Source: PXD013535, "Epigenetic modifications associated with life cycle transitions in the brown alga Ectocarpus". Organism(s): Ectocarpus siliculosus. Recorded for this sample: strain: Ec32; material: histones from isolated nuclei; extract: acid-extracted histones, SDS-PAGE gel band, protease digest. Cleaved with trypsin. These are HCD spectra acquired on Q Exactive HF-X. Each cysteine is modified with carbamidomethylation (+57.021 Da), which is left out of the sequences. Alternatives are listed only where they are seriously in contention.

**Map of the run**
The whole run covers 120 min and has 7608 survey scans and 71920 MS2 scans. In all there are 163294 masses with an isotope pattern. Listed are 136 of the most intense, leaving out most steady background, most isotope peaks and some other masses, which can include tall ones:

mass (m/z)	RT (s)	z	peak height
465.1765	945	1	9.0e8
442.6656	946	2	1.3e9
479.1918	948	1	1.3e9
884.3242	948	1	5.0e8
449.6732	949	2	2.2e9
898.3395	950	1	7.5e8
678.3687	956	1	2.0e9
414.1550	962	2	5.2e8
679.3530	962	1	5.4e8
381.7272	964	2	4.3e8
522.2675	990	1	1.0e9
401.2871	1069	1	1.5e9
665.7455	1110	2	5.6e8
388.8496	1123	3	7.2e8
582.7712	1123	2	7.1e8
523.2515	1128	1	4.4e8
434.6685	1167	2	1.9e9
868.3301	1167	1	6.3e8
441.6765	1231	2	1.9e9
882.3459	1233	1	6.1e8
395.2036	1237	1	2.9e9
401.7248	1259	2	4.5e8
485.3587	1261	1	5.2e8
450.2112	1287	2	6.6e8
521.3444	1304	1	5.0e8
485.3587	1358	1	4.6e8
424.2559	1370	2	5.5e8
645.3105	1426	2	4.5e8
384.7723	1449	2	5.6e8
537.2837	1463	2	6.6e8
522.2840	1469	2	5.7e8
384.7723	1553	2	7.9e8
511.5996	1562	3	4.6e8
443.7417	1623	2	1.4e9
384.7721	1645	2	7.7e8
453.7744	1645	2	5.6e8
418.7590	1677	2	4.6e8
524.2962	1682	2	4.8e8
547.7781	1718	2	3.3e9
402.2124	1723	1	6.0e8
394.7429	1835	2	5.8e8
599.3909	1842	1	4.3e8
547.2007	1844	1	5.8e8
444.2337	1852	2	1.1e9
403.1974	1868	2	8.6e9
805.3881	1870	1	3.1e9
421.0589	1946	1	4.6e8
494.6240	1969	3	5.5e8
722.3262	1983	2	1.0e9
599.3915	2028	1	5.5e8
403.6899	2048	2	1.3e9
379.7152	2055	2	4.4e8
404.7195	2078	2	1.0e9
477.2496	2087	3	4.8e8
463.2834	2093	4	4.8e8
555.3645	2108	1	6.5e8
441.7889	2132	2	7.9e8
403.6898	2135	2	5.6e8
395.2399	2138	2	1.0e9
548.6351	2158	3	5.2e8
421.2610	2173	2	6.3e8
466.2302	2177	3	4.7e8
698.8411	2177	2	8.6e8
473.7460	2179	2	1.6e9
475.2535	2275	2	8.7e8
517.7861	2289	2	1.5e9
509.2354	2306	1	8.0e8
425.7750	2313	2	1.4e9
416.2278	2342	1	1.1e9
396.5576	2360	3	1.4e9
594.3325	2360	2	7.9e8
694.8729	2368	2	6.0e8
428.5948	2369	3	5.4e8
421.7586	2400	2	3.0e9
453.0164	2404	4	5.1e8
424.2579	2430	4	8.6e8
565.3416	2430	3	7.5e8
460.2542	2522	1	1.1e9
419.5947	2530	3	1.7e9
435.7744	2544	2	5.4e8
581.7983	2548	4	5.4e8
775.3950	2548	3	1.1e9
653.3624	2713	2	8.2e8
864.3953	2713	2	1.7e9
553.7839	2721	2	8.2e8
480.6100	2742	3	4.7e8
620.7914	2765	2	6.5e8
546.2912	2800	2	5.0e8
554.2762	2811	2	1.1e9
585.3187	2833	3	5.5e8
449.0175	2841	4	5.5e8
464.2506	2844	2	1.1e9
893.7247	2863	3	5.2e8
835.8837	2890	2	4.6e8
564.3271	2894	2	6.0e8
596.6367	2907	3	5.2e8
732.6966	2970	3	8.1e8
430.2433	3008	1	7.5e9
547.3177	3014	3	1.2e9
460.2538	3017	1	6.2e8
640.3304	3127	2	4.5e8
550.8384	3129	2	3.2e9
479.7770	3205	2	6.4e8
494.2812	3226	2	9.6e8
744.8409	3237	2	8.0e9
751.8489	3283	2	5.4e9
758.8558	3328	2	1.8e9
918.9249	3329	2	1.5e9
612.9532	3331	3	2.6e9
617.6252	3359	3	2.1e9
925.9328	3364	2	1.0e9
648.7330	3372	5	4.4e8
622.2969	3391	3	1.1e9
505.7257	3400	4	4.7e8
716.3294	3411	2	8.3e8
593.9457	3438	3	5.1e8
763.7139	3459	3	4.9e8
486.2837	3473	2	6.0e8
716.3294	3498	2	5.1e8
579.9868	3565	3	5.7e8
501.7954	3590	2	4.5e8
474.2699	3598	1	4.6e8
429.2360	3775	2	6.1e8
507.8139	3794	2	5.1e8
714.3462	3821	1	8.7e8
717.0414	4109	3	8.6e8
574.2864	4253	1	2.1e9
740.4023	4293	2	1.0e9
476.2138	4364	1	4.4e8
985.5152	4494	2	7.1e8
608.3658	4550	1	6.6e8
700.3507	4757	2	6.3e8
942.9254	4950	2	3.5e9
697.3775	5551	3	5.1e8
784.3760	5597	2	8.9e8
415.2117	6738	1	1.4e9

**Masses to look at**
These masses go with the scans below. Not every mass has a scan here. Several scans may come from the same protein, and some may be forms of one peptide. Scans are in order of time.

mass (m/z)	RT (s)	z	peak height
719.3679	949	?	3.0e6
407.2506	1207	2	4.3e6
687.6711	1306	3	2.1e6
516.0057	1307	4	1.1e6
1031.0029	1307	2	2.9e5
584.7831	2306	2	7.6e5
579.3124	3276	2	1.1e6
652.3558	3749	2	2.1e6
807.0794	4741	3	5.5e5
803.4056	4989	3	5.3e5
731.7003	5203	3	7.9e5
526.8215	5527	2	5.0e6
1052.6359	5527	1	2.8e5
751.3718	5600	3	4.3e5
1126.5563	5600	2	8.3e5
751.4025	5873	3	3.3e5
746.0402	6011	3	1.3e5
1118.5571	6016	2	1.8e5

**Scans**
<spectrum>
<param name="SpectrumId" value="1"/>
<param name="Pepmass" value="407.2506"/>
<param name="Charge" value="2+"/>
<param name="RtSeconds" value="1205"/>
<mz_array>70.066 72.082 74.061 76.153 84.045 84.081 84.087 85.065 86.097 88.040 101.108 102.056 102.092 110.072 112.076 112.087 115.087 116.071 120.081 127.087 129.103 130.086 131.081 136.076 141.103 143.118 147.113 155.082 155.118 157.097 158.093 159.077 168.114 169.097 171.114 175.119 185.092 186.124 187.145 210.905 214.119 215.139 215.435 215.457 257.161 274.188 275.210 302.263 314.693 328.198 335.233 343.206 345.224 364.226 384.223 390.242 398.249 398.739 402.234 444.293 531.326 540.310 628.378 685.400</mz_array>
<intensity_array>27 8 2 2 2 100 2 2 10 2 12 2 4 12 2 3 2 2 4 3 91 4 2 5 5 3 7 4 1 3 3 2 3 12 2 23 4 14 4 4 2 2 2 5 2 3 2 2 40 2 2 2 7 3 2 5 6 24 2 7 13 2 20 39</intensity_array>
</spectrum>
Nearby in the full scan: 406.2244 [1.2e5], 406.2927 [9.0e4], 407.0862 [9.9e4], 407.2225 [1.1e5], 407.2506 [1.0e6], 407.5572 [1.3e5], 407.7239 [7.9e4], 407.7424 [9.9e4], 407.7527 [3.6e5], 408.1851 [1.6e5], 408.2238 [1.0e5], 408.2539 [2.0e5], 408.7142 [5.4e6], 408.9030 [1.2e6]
Candidate: KGPSVAVR
ID confidence: 99%
Alternatives: none
Protein: AAA+ ATPase domain-containing protein (Esi_0453_0018, D7G1N3)
Fragment annotation: y1 +R at 175.12 | y2 +V at 274.19 | y3 +A at 345.22 | y4 +V at 444.29 | y5 +S at 531.33 | y6 +P at 628.38 | y6^2+ at 314.69 | y7 +G at 685.40 | y7^2+ at 343.21 | b2 +KG at 186.12 | b6 at 540.31 | y1-NH3 at 158.09 | y2-NH3 at 257.16 | y3-NH3 at 328.20 | b2-H2O at 168.11 | b2-NH3 at 169.10 | a1 at 101.11 | parent-H2O^2+ at 398.25 | parent-NH3^2+ at 398.74 | int. GP-CO at 127.09 | int. VA-CO at 143.12 | int. GP at 155.08 | int. PS-CO at 157.10 | int. VA at 171.11 | int. PS at 185.09 | imm P at 70.07 | imm V at 72.08 | imm K-NH3 at 84.08 | imm R-NH3 at 112.09

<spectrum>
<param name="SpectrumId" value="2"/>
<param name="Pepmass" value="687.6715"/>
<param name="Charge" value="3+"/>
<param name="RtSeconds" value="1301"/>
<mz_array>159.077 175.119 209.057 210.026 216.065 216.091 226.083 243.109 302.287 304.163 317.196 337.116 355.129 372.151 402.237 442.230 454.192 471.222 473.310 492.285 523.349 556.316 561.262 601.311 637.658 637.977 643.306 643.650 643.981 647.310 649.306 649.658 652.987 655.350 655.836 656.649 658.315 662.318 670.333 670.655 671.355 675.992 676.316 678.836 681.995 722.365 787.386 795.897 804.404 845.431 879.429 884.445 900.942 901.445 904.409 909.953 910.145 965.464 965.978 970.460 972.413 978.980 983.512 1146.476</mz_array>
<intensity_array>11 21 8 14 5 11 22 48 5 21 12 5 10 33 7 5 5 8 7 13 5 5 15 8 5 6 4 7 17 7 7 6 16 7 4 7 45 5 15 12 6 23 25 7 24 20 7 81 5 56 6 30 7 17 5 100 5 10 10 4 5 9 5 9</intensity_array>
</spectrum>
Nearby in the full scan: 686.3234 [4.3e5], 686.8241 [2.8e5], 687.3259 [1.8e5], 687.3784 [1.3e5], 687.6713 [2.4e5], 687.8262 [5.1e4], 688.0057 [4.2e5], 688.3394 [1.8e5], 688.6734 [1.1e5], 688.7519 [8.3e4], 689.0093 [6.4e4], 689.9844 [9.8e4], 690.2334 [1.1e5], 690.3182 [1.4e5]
Candidate: NQEVFKPREEKDQEER
ID confidence: 99%
Alternatives: none
Protein: AAA+ ATPase domain-containing protein (Esi_0453_0018, D7G1N3)
Fragment annotation: y1 +R at 175.12 | y2 +E at 304.16 | y4 +QE at 561.26 | y10^2+ at 658.32 | y11^2+ +K at 722.37 | y12^2+ +F at 795.90 | y13^2+ +V at 845.43 | y14^2+ +E at 909.95 | y15^3+ +Q at 649.66 | b2 +NQ at 243.11 | b3 +E at 372.15 | b4 +V at 471.22 | b14^2+ at 879.43 | y10-H2O^2+ at 649.31 | y12-NH3^2+ at 787.39 | y14-H2O^2+ at 900.94 | y14-NH3^2+ at 901.45 | y15-NH3^2+ at 965.46 | b2-NH3 at 226.08 | b3-NH3 at 355.13 | b4-NH3 at 454.19 | parent-NH3^3+ at 682.00

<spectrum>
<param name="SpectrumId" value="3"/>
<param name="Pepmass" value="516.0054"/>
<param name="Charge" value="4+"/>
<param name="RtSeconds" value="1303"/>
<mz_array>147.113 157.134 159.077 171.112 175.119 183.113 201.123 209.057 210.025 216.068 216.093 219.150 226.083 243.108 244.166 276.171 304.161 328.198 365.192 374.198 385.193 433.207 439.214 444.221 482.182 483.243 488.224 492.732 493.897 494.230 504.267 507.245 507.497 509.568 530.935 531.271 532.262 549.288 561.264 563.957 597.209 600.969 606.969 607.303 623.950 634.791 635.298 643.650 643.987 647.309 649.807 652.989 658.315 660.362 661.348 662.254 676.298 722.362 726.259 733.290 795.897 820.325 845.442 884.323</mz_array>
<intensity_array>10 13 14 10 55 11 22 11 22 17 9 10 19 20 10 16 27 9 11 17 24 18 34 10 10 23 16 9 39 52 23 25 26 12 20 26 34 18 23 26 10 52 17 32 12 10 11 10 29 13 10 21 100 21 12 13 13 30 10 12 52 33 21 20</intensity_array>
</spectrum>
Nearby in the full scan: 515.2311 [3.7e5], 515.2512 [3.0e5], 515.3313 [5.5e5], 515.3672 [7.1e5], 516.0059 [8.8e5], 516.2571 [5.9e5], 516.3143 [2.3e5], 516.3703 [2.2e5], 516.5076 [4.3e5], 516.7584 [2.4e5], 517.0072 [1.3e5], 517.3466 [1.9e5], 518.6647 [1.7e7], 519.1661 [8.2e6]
Same neutral mass as scan 2, at another charge and at about the same time. Shared peaks include that scan's b2, y1, y2, y4, y10^2+, y11^2+, y12^2+ and y13^2+.
Candidate: NQEVFKPREEKDQEER
ID confidence: 99%
Alternatives: none
Protein: AAA+ ATPase domain-containing protein (Esi_0453_0018, D7G1N3)
Fragment annotation: y1 +R at 175.12 | y2 +E at 304.16 | y3 +E at 433.21 | y4 +Q at 561.26 | y5 +D at 676.30 | y10^2+ at 658.32 | y10^3+ at 439.21 | y11^2+ +K at 722.36 | y12^2+ +F at 795.90 | y12^3+ at 530.94 | y13^2+ +V at 845.44 | y13^3+ at 563.96 | y14^3+ +E at 606.97 | b2 +NQ at 243.11 | y10-NH3^2+ at 649.81 | b2-NH3 at 226.08 | y12^3+ isotope at 531.27 | y14^3+ isotope at 607.30

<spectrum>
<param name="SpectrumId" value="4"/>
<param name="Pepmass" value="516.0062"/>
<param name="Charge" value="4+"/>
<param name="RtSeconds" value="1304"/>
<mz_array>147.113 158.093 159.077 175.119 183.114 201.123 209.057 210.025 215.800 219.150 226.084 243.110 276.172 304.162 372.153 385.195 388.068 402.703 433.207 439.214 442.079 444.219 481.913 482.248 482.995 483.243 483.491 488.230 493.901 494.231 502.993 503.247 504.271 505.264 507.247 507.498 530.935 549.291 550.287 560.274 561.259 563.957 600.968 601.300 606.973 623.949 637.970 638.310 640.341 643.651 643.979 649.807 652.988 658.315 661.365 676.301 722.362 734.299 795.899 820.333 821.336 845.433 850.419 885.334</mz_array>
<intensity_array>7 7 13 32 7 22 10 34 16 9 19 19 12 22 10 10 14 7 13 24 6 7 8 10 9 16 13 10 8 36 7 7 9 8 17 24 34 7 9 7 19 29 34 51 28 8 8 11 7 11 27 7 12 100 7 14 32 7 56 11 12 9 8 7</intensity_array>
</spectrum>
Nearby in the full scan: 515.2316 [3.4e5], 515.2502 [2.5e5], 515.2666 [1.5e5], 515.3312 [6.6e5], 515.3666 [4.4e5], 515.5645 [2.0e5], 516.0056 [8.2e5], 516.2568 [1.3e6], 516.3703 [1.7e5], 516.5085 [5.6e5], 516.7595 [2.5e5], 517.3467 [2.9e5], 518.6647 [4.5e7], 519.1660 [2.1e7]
The same neutral mass as scan 2, in a different charge state and at about the same time. Shared peaks include scan 2's b3, y1, y2, y4, y10^2+, y11^2+, y12^2+ and y13^2+.
Candidate: NQEVFKPREEKDQEER
ID confidence: 99%
Alternatives: none
Protein: AAA+ ATPase domain-containing protein (Esi_0453_0018, D7G1N3)
Fragment annotation: y1 +R at 175.12 | y2 +E at 304.16 | y3 +E at 433.21 | y4 +Q at 561.26 | y6^2+ +KD at 402.70 | y10^2+ at 658.32 | y10^3+ at 439.21 | y11^2+ +K at 722.36 | y11^3+ at 481.91 | y12^2+ +F at 795.90 | y12^3+ at 530.94 | y13^2+ +V at 845.43 | y13^3+ at 563.96 | y14^3+ +E at 606.97 | b2 +NQ at 243.11 | b3 +E at 372.15 | y1-NH3 at 158.09 | y10-NH3^2+ at 649.81 | b2-NH3 at 226.08 | int. FK at 276.17 | int. PREEK at 640.34 | y11^3+ isotope at 482.25

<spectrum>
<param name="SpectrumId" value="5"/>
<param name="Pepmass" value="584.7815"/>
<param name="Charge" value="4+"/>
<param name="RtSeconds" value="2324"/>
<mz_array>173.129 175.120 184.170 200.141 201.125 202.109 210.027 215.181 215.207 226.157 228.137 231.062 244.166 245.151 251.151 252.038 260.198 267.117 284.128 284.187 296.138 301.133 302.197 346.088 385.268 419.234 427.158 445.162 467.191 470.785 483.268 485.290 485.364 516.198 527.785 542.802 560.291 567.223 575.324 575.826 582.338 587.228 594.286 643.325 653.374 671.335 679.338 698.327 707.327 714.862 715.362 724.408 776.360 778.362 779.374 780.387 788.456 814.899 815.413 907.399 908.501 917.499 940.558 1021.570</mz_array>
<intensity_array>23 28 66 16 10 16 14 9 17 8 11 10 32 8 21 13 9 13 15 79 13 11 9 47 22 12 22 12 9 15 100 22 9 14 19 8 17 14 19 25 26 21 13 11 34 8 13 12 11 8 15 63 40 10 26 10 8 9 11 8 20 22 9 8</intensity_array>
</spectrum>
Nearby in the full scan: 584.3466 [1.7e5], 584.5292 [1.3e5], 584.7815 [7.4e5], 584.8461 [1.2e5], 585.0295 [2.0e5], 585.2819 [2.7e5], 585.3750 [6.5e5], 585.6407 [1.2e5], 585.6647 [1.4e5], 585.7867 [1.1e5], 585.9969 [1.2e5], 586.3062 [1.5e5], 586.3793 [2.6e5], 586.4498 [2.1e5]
Candidate: YHDRKEFPNLGAEAM(ox)FEHK selected as M+1
ID confidence: 75%
Alternatives: none
Protein: Coatomer subunit zeta (CPC4, D7G402), if the peptide is right
Fragment annotation: y4 at 560.29 | y5 +M(ox) at 707.33 | y6 +A at 778.36 | y7 +E at 907.40 | b2 +YH at 301.13 | b9^2+ at 594.29 | b11^2+ +LG at 679.34 | b12^2+ +A at 714.86 | b13^2+ +E at 779.37 | b14^2+ +A at 814.90 | y5-CH4SO at 643.33 | b12^2+ isotope at 715.36

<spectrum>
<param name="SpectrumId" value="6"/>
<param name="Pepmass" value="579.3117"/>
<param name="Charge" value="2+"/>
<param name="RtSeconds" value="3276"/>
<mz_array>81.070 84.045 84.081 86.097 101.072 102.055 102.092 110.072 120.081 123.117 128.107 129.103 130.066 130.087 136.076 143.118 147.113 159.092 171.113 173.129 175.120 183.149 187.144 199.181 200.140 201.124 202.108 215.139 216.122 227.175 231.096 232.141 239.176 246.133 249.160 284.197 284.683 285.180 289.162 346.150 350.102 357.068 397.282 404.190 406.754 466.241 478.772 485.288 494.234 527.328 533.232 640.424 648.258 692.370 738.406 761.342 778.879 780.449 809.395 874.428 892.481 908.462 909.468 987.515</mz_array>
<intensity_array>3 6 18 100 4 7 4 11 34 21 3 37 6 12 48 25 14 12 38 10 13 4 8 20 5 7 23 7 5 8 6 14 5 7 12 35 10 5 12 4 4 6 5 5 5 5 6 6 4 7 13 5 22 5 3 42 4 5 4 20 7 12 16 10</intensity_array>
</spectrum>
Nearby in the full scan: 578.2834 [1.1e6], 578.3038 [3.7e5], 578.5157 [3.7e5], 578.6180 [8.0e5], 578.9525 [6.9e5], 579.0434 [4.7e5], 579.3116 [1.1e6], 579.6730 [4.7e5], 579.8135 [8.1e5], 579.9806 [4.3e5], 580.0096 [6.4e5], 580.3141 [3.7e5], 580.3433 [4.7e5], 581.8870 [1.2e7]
Candidate: AVLILDEDGGR
ID confidence: 99%
Alternatives: none
Protein: Coatomer subunit zeta (CPC4, D7G402)
Fragment annotation: y1 +R at 175.12 | y2 +G at 232.14 | y3 +G at 289.16 | y4 +D at 404.19 | y5 +E at 533.23 | y6 +D at 648.26 | y7 +L at 761.34 | y8 +I at 874.43 | y9 +L at 987.52 | b2 +AV at 171.11 | b3 +L at 284.20 | b4 +I at 397.28 | a2 at 143.12 | int. LI-CO at 199.18 | int. LI at 227.18 | imm E-H2O at 84.05 | imm L/I at 86.10 | imm E at 102.06

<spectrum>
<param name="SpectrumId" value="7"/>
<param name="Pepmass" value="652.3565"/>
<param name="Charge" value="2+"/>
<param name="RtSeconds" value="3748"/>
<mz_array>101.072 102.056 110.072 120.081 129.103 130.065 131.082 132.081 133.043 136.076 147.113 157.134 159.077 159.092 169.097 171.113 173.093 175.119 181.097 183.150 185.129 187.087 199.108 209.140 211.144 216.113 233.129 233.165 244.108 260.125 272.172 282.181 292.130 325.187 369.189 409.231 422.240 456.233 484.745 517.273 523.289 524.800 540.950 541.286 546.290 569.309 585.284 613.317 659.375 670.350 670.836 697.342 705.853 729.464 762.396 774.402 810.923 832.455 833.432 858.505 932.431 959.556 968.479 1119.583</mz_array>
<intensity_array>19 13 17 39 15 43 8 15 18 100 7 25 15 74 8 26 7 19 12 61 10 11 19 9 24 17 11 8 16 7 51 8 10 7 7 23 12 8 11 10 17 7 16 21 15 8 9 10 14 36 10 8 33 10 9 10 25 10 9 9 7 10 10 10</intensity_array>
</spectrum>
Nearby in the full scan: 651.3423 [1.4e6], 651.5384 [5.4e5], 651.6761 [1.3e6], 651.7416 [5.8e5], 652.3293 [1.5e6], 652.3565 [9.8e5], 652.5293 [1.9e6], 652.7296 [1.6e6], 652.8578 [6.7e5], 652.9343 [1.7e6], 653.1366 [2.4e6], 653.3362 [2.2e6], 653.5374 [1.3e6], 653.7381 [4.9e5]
Candidate: AICTESGLLALR
ID confidence: 90%
Alternatives: none
Protein: AAA+ ATPase domain-containing protein (Esi_0453_0018, D7G1N3)
Fragment annotation: y1 +R at 175.12 | y7 at 729.46 | y8 +E at 858.51 | y9 +T at 959.56 | y10 +C at 1119.58 | b2 +AI at 185.13 | a2 at 157.13 | imm E at 102.06 | imm C(cam) at 133.04

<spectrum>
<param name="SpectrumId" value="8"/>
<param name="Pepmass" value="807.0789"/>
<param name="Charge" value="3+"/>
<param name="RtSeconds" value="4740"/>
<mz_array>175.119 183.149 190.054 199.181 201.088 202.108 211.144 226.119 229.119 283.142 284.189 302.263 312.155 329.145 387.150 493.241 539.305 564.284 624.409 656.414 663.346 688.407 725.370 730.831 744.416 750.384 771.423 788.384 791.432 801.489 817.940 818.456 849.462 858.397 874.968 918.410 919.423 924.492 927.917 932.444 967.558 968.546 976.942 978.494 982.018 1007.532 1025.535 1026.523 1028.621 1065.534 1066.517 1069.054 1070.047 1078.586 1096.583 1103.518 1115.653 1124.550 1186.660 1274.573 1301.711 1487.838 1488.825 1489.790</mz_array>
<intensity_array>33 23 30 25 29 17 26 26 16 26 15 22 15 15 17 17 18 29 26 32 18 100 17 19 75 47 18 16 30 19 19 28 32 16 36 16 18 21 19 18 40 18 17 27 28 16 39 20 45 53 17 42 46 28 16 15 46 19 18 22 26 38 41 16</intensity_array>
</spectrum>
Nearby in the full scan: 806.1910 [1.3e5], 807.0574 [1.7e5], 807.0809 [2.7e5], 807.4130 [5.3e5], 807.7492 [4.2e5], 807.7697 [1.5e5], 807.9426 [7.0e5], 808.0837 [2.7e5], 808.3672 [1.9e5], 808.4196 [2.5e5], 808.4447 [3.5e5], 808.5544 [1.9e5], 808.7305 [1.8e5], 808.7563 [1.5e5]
Candidate: GPQSSDVNFPQAIASVREEFIK
ID confidence: 90%
Alternatives: none
Protein: Coatomer subunit zeta (CPC4, D7G402)
Fragment annotation: y8 at 1007.53 | y9 +A at 1078.59 | y13 at 1487.84 | y13^2+ at 744.42 | y14^2+ +F at 817.94 | y15^2+ +N at 874.97 | y16^2+ +V at 924.49 | y17^2+ +D at 982.02 | y18^2+ +S at 1025.54 | y19^2+ +S at 1069.05 | b3 +GPQ at 283.14 | y20-NH3^2+ at 1124.55 | int. DVN at 329.15
Further peaks fit a co-eluting peptide: IIGATIVGAGAGDM(ox)ISEVSVAMQSK (3+, m/z 807.75): y4 at 493.24 | y5 at 564.28 | y6 at 663.35 | y7 at 750.38 | y9 at 978.49

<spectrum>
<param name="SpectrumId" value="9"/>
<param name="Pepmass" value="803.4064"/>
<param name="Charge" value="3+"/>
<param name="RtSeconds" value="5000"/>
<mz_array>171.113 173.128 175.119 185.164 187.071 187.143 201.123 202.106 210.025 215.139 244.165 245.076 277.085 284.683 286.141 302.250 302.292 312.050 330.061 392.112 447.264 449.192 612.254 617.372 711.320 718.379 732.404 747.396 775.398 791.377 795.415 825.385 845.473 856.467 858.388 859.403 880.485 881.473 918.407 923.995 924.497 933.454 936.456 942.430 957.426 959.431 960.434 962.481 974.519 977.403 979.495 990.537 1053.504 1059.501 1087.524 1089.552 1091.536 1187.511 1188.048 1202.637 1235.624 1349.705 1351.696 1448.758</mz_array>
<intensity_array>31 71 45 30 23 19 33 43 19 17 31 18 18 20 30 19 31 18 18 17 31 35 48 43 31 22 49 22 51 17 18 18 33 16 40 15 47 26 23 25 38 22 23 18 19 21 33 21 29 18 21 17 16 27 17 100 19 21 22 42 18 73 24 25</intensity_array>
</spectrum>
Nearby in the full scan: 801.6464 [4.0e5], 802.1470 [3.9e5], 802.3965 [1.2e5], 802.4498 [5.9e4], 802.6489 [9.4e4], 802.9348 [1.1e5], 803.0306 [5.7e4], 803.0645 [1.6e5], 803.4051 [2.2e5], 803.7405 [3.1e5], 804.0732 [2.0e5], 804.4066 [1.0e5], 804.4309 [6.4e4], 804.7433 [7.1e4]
Candidate: VADEM(ox)SPTLVFIDEIDAVGSKR
ID confidence: 99%
Alternatives: none
Protein: AAA+ ATPase domain-containing protein (Esi_0453_0018, D7G1N3)
Fragment annotation: y1 +R at 175.12 | y4 +GSK at 447.26 | y6 +AV at 617.37 | y7 +D at 732.40 | y8 +I at 845.47 | y9 +E at 974.52 | y10 +D at 1089.55 | y11 +I at 1202.64 | y12 +F at 1349.71 | y13 +V at 1448.76 | y16^2+ +PTL at 880.49 | y17^2+ +S at 924.00 | b2 +VA at 171.11 | b3 +D at 286.14 | b9 at 960.43 | b10 +V at 1059.50 | b9-H2O at 942.43 | int. DEM(ox) at 392.11 | y17^2+ isotope at 924.50

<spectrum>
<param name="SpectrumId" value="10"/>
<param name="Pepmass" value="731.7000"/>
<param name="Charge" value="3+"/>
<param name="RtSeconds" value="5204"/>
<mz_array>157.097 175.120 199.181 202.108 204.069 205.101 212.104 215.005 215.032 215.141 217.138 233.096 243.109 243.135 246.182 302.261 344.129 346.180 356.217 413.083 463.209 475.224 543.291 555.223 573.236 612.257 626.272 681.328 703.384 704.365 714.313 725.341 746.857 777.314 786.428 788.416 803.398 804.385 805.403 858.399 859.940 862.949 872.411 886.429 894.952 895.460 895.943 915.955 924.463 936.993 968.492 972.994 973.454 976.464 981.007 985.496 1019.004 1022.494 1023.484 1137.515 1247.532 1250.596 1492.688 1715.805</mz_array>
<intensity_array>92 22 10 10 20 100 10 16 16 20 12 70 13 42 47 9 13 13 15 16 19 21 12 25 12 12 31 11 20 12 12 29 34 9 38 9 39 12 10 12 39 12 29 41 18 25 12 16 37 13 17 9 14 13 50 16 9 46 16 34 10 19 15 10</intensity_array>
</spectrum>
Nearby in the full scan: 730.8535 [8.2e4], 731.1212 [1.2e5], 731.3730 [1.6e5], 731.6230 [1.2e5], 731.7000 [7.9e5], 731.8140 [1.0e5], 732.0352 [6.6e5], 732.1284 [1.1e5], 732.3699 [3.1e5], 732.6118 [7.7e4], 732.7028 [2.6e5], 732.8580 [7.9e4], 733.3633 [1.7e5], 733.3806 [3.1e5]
Candidate: TMLELLNQLDGFDERGDVK
ID confidence: 99%
Alternatives: none
Protein: AAA+ ATPase domain-containing protein (Esi_0453_0018, D7G1N3)
Fragment annotation: y2 +VK at 246.18 | y9 at 1022.49 | y10 +D at 1137.52 | y11 +L at 1250.60 | y13^2+ +NQ at 746.86 | y14^2+ +L at 803.40 | y15^2+ +L at 859.94 | y16^2+ +E at 924.46 | y17^2+ +L at 981.01 | b2 +TM at 233.10 | b3 +L at 346.18 | b4 +E at 475.22 | y12-NH3^2+ at 681.33 | y16-NH3^2+ at 915.96 | a2 at 205.10 | int. LE-CO at 215.14 | int. NQ at 243.11 | int. LE at 243.14 | int. LEL at 356.22

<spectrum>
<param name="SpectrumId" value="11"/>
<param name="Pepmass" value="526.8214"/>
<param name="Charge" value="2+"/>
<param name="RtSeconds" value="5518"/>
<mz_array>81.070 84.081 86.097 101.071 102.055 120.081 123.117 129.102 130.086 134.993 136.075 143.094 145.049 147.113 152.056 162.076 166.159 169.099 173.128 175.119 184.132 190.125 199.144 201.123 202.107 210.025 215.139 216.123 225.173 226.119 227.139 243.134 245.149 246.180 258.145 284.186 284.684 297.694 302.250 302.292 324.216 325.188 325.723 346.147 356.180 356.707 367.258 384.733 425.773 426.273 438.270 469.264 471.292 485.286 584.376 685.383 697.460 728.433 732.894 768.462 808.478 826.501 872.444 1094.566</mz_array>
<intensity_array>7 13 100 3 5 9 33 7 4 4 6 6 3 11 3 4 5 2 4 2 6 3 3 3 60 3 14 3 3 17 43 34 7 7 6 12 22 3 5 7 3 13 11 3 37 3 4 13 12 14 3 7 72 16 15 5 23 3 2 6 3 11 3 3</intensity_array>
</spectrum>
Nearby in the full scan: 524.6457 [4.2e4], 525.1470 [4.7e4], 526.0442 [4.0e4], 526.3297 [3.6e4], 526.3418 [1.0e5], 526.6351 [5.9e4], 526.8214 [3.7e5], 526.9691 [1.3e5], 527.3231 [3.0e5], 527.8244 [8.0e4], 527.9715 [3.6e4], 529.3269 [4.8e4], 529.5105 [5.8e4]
Candidate: (ac)-ALELLPQVK
ID confidence: 99%
Alternatives: none
Protein: Coatomer subunit zeta (CPC4, D7G402)
Fragment annotation: y1 +K at 147.11 | y2 +V at 246.18 | y4 +PQ at 471.29 | y5 +L at 584.38 | y6 +L at 697.46 | y7 +E at 826.50 | b2 +(ac)-AL at 227.14 | b3 +E at 356.18 | b4 +L at 469.26 | y1-H2O at 129.10 | y1-NH3 at 130.09 | a2 at 199.14 | int. LE-CO at 215.14 | int. PQ at 226.12 | int. LE at 243.13 | int. PQV at 325.19 | int. LPQV at 438.27 | imm K-NH3 at 84.08 | imm L/I at 86.10 | imm Q at 101.07 | imm E at 102.06

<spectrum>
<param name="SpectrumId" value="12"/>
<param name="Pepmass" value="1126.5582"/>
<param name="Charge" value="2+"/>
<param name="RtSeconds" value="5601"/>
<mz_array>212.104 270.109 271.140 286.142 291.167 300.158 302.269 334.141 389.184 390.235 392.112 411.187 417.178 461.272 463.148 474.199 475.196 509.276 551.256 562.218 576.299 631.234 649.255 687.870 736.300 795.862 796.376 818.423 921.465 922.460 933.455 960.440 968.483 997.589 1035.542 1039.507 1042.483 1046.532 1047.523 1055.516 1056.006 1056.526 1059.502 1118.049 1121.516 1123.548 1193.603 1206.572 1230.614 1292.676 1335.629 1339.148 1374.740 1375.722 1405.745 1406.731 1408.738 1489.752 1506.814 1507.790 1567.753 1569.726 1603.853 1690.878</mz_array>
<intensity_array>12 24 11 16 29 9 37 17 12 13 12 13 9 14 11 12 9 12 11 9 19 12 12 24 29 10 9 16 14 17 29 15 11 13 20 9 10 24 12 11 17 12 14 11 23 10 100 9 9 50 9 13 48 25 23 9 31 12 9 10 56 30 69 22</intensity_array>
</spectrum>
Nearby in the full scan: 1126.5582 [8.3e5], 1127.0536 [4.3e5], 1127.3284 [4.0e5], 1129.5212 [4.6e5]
Against scan 9, the neutral mass is about 156.10 Da lighter. Shared peaks include scan 9's b3, b9 and b10. Shifted by that mass: scan 9's y4 to 291.17 (y3 here), y6 to 461.27 (y5 here), y7 to 576.30 (y6 here), y9 to 818.42 (y8 here), y10 to 933.46 (y9 here).
Candidate: VADEM(ox)SPTLVFIDEIDAVGSK
ID confidence: 99%
Alternatives: none
Protein: AAA+ ATPase domain-containing protein (Esi_0453_0018, D7G1N3)
Fragment annotation: y3 +GSK at 291.17 | y4 +V at 390.24 | y5 +A at 461.27 | y6 +D at 576.30 | y8 +EI at 818.42 | y9 +D at 933.46 | y10 +I at 1046.53 | y11 +F at 1193.60 | y12 +V at 1292.68 | y13 +L at 1405.75 | y14 +T at 1506.81 | y15 +P at 1603.85 | y16 +S at 1690.88 | b3 +VAD at 286.14 | b5 +EM(ox) at 562.22 | b6 +S at 649.26 | b9 +PTL at 960.44 | b10 +V at 1059.50 | b11 +F at 1206.57 | b6-H2O at 631.23 | parent-NH3^2+ at 1118.05 | int. IDA at 300.16 | int. DEM(ox) at 392.11 | int. ADEM(ox) at 463.15
Further peaks fit a co-eluting peptide: AAQM(ox)GILAMMVHEQLSNQPYIINDLAGAAYK (3+, m/z 1126.56): b3 at 271.14 | b5 at 475.20 | y9 at 922.46 | y10 at 1035.54 | y13 at 1408.74

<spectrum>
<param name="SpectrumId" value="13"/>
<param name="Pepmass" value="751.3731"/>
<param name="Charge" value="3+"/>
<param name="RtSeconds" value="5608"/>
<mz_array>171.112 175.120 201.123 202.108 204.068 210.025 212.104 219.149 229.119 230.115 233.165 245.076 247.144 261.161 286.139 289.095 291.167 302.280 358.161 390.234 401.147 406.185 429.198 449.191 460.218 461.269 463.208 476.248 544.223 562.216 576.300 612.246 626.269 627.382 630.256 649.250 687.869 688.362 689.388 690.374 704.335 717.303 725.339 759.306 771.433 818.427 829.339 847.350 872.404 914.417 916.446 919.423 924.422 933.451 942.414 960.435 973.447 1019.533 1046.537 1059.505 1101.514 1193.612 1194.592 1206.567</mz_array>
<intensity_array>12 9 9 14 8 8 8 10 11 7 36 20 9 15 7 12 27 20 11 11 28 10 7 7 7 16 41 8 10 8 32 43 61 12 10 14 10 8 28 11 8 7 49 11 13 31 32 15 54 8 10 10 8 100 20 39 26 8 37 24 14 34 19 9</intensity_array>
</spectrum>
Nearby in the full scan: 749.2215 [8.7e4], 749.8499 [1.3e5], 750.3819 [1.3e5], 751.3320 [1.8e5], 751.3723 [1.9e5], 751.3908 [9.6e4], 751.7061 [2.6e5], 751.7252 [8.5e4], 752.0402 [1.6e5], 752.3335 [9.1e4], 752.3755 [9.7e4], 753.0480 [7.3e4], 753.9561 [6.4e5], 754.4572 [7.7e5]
The same neutral mass as scan 12, at another charge and at about the same time. Shared peaks include scan 12's y3, y4, y5, y6, y8, y9, y10 and y11.
Candidate: VADEM(ox)SPTLVFIDEIDAVGSK
ID confidence: 99%
Alternatives: none
Protein: AAA+ ATPase domain-containing protein (Esi_0453_0018, D7G1N3)
Fragment annotation: y3 +GSK at 291.17 | y4 +V at 390.23 | y5 +A at 461.27 | y6 +D at 576.30 | y7 +I at 689.39 | y8 +E at 818.43 | y9 +D at 933.45 | y10 +I at 1046.54 | y11 +F at 1193.61 | b2 +VA at 171.11 | b3 +D at 286.14 | b5 +EM(ox) at 562.22 | b6 +S at 649.25 | b8 +PT at 847.35 | b9 +L at 960.44 | b10 +V at 1059.51 | b11 +F at 1206.57 | b8-H2O at 829.34 | b9-H2O at 942.41 | int. ID-CO at 201.12 | int. VF-CO at 219.15 | int. ID at 229.12 | int. FI-CO at 233.17 | int. DE at 245.08 | int. VF at 247.14 | int. FI at 261.16 | int. IDE at 358.16 | int. EIDA at 429.20

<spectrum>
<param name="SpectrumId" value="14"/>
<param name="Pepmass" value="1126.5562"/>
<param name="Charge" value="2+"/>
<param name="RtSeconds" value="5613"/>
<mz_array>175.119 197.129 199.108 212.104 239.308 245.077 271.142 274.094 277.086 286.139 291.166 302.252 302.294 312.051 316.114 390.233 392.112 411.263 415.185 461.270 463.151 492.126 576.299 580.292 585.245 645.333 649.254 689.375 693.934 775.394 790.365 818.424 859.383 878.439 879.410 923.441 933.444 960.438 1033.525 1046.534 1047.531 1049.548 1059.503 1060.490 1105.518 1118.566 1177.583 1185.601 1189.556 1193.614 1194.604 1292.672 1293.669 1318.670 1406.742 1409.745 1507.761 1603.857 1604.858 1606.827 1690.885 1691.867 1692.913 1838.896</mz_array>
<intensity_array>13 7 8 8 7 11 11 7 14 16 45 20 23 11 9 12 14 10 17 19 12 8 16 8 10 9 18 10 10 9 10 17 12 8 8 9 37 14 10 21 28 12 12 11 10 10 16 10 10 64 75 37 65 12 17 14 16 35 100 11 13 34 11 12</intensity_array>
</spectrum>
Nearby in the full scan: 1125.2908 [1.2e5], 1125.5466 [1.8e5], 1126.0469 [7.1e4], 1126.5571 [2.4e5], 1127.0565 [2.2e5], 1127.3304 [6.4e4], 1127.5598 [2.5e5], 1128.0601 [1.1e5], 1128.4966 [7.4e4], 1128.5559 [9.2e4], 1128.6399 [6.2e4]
The same neutral mass as scan 13, in a different charge state and at about the same time. Recurring here: that scan's y4, y5, y6, y7, y8, y9, y10 and y11.
Candidate: VADEM(ox)SPTLVFIDEIDAVGSK
ID confidence: 99%
Alternatives: none
Protein: AAA+ ATPase domain-containing protein (Esi_0453_0018, D7G1N3)
Fragment annotation: y3 +GSK at 291.17 | y4 +V at 390.23 | y5 +A at 461.27 | y6 +D at 576.30 | y7 +I at 689.38 | y8 +E at 818.42 | y9 +D at 933.44 | y10 +I at 1046.53 | y11 +F at 1193.61 | y12 +V at 1292.67 | y15 +PTL at 1603.86 | y16 +S at 1690.89 | b3 +VAD at 286.14 | b4 +E at 415.19 | b6 +M(ox)S at 649.25 | b9 +PTL at 960.44 | b10 +V at 1059.50 | int. ADE at 316.11 | int. DEM(ox) at 392.11 | int. ADEM(ox) at 463.15 | y10 isotope at 1047.53

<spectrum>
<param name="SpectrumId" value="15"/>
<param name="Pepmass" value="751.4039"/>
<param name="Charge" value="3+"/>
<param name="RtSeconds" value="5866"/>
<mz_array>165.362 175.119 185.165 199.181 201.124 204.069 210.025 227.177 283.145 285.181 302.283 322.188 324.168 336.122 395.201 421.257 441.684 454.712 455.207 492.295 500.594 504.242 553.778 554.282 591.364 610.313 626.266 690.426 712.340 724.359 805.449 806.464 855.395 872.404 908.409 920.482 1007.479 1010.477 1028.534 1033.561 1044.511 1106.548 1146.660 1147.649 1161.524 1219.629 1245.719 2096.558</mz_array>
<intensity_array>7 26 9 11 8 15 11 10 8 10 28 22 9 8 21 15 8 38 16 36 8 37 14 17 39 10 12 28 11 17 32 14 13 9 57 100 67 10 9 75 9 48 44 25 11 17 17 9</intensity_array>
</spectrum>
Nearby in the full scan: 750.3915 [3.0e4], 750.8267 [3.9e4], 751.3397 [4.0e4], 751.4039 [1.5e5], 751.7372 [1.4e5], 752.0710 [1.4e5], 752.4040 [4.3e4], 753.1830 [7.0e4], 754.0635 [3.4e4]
Candidate: SVHAPTEADVVLLDDVVAVFR
ID confidence: 99%
Alternatives: none
Protein: Coatomer subunit zeta (CPC4, D7G402)
Fragment annotation: y1 +R at 175.12 | y2 +F at 322.19 | y3 +V at 421.26 | y4 +A at 492.30 | y5 +V at 591.36 | y6 +V at 690.43 | y7 +D at 805.45 | y8 +D at 920.48 | y9 +L at 1033.56 | y10 +L at 1146.66 | y11 +V at 1245.72 | b3 +SVH at 324.17 | b4 +A at 395.20 | b9 at 908.41 | b9^2+ at 454.71 | b10 +V at 1007.48 | b10^2+ at 504.24 | b11 +V at 1106.55 | b11^2+ at 553.78 | b12 +L at 1219.63 | b12^2+ at 610.31 | int. LL-CO at 199.18 | int. LL at 227.18 | b11^2+ isotope at 554.28

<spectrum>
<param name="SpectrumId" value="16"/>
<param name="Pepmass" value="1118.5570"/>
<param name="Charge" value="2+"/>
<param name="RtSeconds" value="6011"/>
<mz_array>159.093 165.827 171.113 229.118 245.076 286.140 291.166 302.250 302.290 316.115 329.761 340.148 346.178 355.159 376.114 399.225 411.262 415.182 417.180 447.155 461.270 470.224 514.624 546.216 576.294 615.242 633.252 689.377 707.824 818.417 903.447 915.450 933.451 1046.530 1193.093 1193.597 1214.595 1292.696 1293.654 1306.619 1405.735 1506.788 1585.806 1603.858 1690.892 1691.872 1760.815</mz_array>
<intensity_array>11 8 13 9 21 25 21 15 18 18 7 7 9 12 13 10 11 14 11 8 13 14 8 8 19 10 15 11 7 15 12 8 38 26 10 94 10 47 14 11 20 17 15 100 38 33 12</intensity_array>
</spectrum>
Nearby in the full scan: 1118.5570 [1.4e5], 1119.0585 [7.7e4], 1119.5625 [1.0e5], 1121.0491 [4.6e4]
Compared with scan 13, the neutral mass is about 16.00 Da lighter. Shared peaks include that scan's y3, y5, y6, y7, y8, y9, y10 and y11. Moved by the same mass: that scan's b5 to 546.22, b6 to 633.25.
Candidate: VADEMSPTLVFIDEIDAVGSK
ID confidence: 99%
Alternatives: none
Protein: AAA+ ATPase domain-containing protein (Esi_0453_0018, D7G1N3)
Fragment annotation: y3 +GSK at 291.17 | y5 +AV at 461.27 | y6 +D at 576.29 | y7 +I at 689.38 | y8 +E at 818.42 | y9 +D at 933.45 | y10 +I at 1046.53 | y11 +F at 1193.60 | y12 +V at 1292.70 | y13 +L at 1405.74 | y14 +T at 1506.79 | y15 +P at 1603.86 | y16 +S at 1690.89 | b2 +VA at 171.11 | b3 +D at 286.14 | b4 +E at 415.18 | b5 +M at 546.22 | b6 +S at 633.25 | y9-H2O at 915.45 | b6-H2O at 615.24 | int. ID at 229.12 | int. DE at 245.08 | int. ADE at 316.12 | int. DEM at 376.11 | int. SPTL at 399.23 | int. PTLV at 411.26 | int. MSPT at 417.18 | int. ADEM at 447.16

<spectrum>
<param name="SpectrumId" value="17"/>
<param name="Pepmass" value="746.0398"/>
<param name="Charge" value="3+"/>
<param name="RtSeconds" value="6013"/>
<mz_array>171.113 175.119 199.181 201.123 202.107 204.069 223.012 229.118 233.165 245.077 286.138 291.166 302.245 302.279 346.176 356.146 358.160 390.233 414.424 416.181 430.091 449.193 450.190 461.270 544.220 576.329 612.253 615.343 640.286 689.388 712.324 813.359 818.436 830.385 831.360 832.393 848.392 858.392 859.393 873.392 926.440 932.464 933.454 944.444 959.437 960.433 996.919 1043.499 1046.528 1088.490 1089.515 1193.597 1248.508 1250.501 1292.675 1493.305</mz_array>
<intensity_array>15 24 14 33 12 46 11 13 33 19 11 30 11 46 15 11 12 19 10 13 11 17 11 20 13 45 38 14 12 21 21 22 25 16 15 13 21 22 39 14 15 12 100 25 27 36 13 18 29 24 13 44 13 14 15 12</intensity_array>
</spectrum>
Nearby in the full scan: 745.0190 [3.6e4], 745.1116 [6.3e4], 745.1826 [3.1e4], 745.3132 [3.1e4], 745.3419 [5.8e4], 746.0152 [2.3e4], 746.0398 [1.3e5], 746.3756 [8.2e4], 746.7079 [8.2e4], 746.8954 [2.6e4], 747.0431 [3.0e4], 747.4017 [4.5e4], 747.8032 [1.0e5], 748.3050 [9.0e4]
The same neutral mass as scan 16, in a different charge state and at about the same time. Recurring here: scan 16's y3, y5, y7, y8, y9, y10, y11 and y12.
Candidate: VADEMSPTLVFIDEIDAVGSK
ID confidence: 99%
Alternatives: none
Protein: AAA+ ATPase domain-containing protein (Esi_0453_0018, D7G1N3)
Fragment annotation: y3 +GSK at 291.17 | y4 +V at 390.23 | y5 +A at 461.27 | y7 +ID at 689.39 | y8 +E at 818.44 | y9 +D at 933.45 | y10 +I at 1046.53 | y11 +F at 1193.60 | y12 +V at 1292.68 | b2 +VA at 171.11 | b3 +D at 286.14 | b8 at 831.36 | b9 +L at 944.44 | b10 +V at 1043.50 | b8-H2O at 813.36 | b9-H2O at 926.44 | int. IDE at 358.16

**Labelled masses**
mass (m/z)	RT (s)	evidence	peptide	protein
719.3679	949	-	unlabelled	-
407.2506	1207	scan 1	KGPSVAVR	AAA+ ATPase domain-containing protein (D7G1N3)
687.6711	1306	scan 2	NQEVFKPREEKDQEER	AAA+ ATPase domain-containing protein (D7G1N3)
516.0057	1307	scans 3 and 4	NQEVFKPREEKDQEER	AAA+ ATPase domain-containing protein (D7G1N3)
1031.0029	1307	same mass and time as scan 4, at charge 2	NQEVFKPREEKDQEER	AAA+ ATPase domain-containing protein (D7G1N3)
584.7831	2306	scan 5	YHDRKEFPNLGAEAM(ox)FEHK selected as M+1 (uncertain)	CPC4, if the peptide is right
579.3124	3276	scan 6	AVLILDEDGGR	CPC4
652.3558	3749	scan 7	AICTESGLLALR	AAA+ ATPase domain-containing protein (D7G1N3)
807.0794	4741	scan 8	GPQSSDVNFPQAIASVREEFIK	CPC4
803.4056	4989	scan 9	VADEM(ox)SPTLVFIDEIDAVGSKR	AAA+ ATPase domain-containing protein (D7G1N3)
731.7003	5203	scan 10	TMLELLNQLDGFDERGDVK	AAA+ ATPase domain-containing protein (D7G1N3)
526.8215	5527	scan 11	(ac)-ALELLPQVK	CPC4
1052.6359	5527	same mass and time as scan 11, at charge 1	(ac)-ALELLPQVK	CPC4
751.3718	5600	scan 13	VADEM(ox)SPTLVFIDEIDAVGSK	AAA+ ATPase domain-containing protein (D7G1N3)
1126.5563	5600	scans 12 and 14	VADEM(ox)SPTLVFIDEIDAVGSK	AAA+ ATPase domain-containing protein (D7G1N3)
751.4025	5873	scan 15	SVHAPTEADVVLLDDVVAVFR	CPC4
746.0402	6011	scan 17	VADEMSPTLVFIDEIDAVGSK	AAA+ ATPase domain-containing protein (D7G1N3)
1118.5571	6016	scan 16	VADEMSPTLVFIDEIDAVGSK	AAA+ ATPase domain-containing protein (D7G1N3)

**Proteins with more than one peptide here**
- Scans 1, 2, 3, 4, 7, 9, 10, 12, 13, 14, 16 and 17: 6 peptides of AAA+ ATPase domain-containing protein (Esi_0453_0018, D7G1N3). These scans cover residues 47-54, 87-102, 279-300, 314-332 and 403-414 of its 446 residues.
- Scans 6, 8, 11 and 15: 4 peptides of Coatomer subunit zeta (CPC4, D7G402). These scans cover residues 2-21, 51-71 and 156-177 of its 181 residues. Scan 5 may belong here too.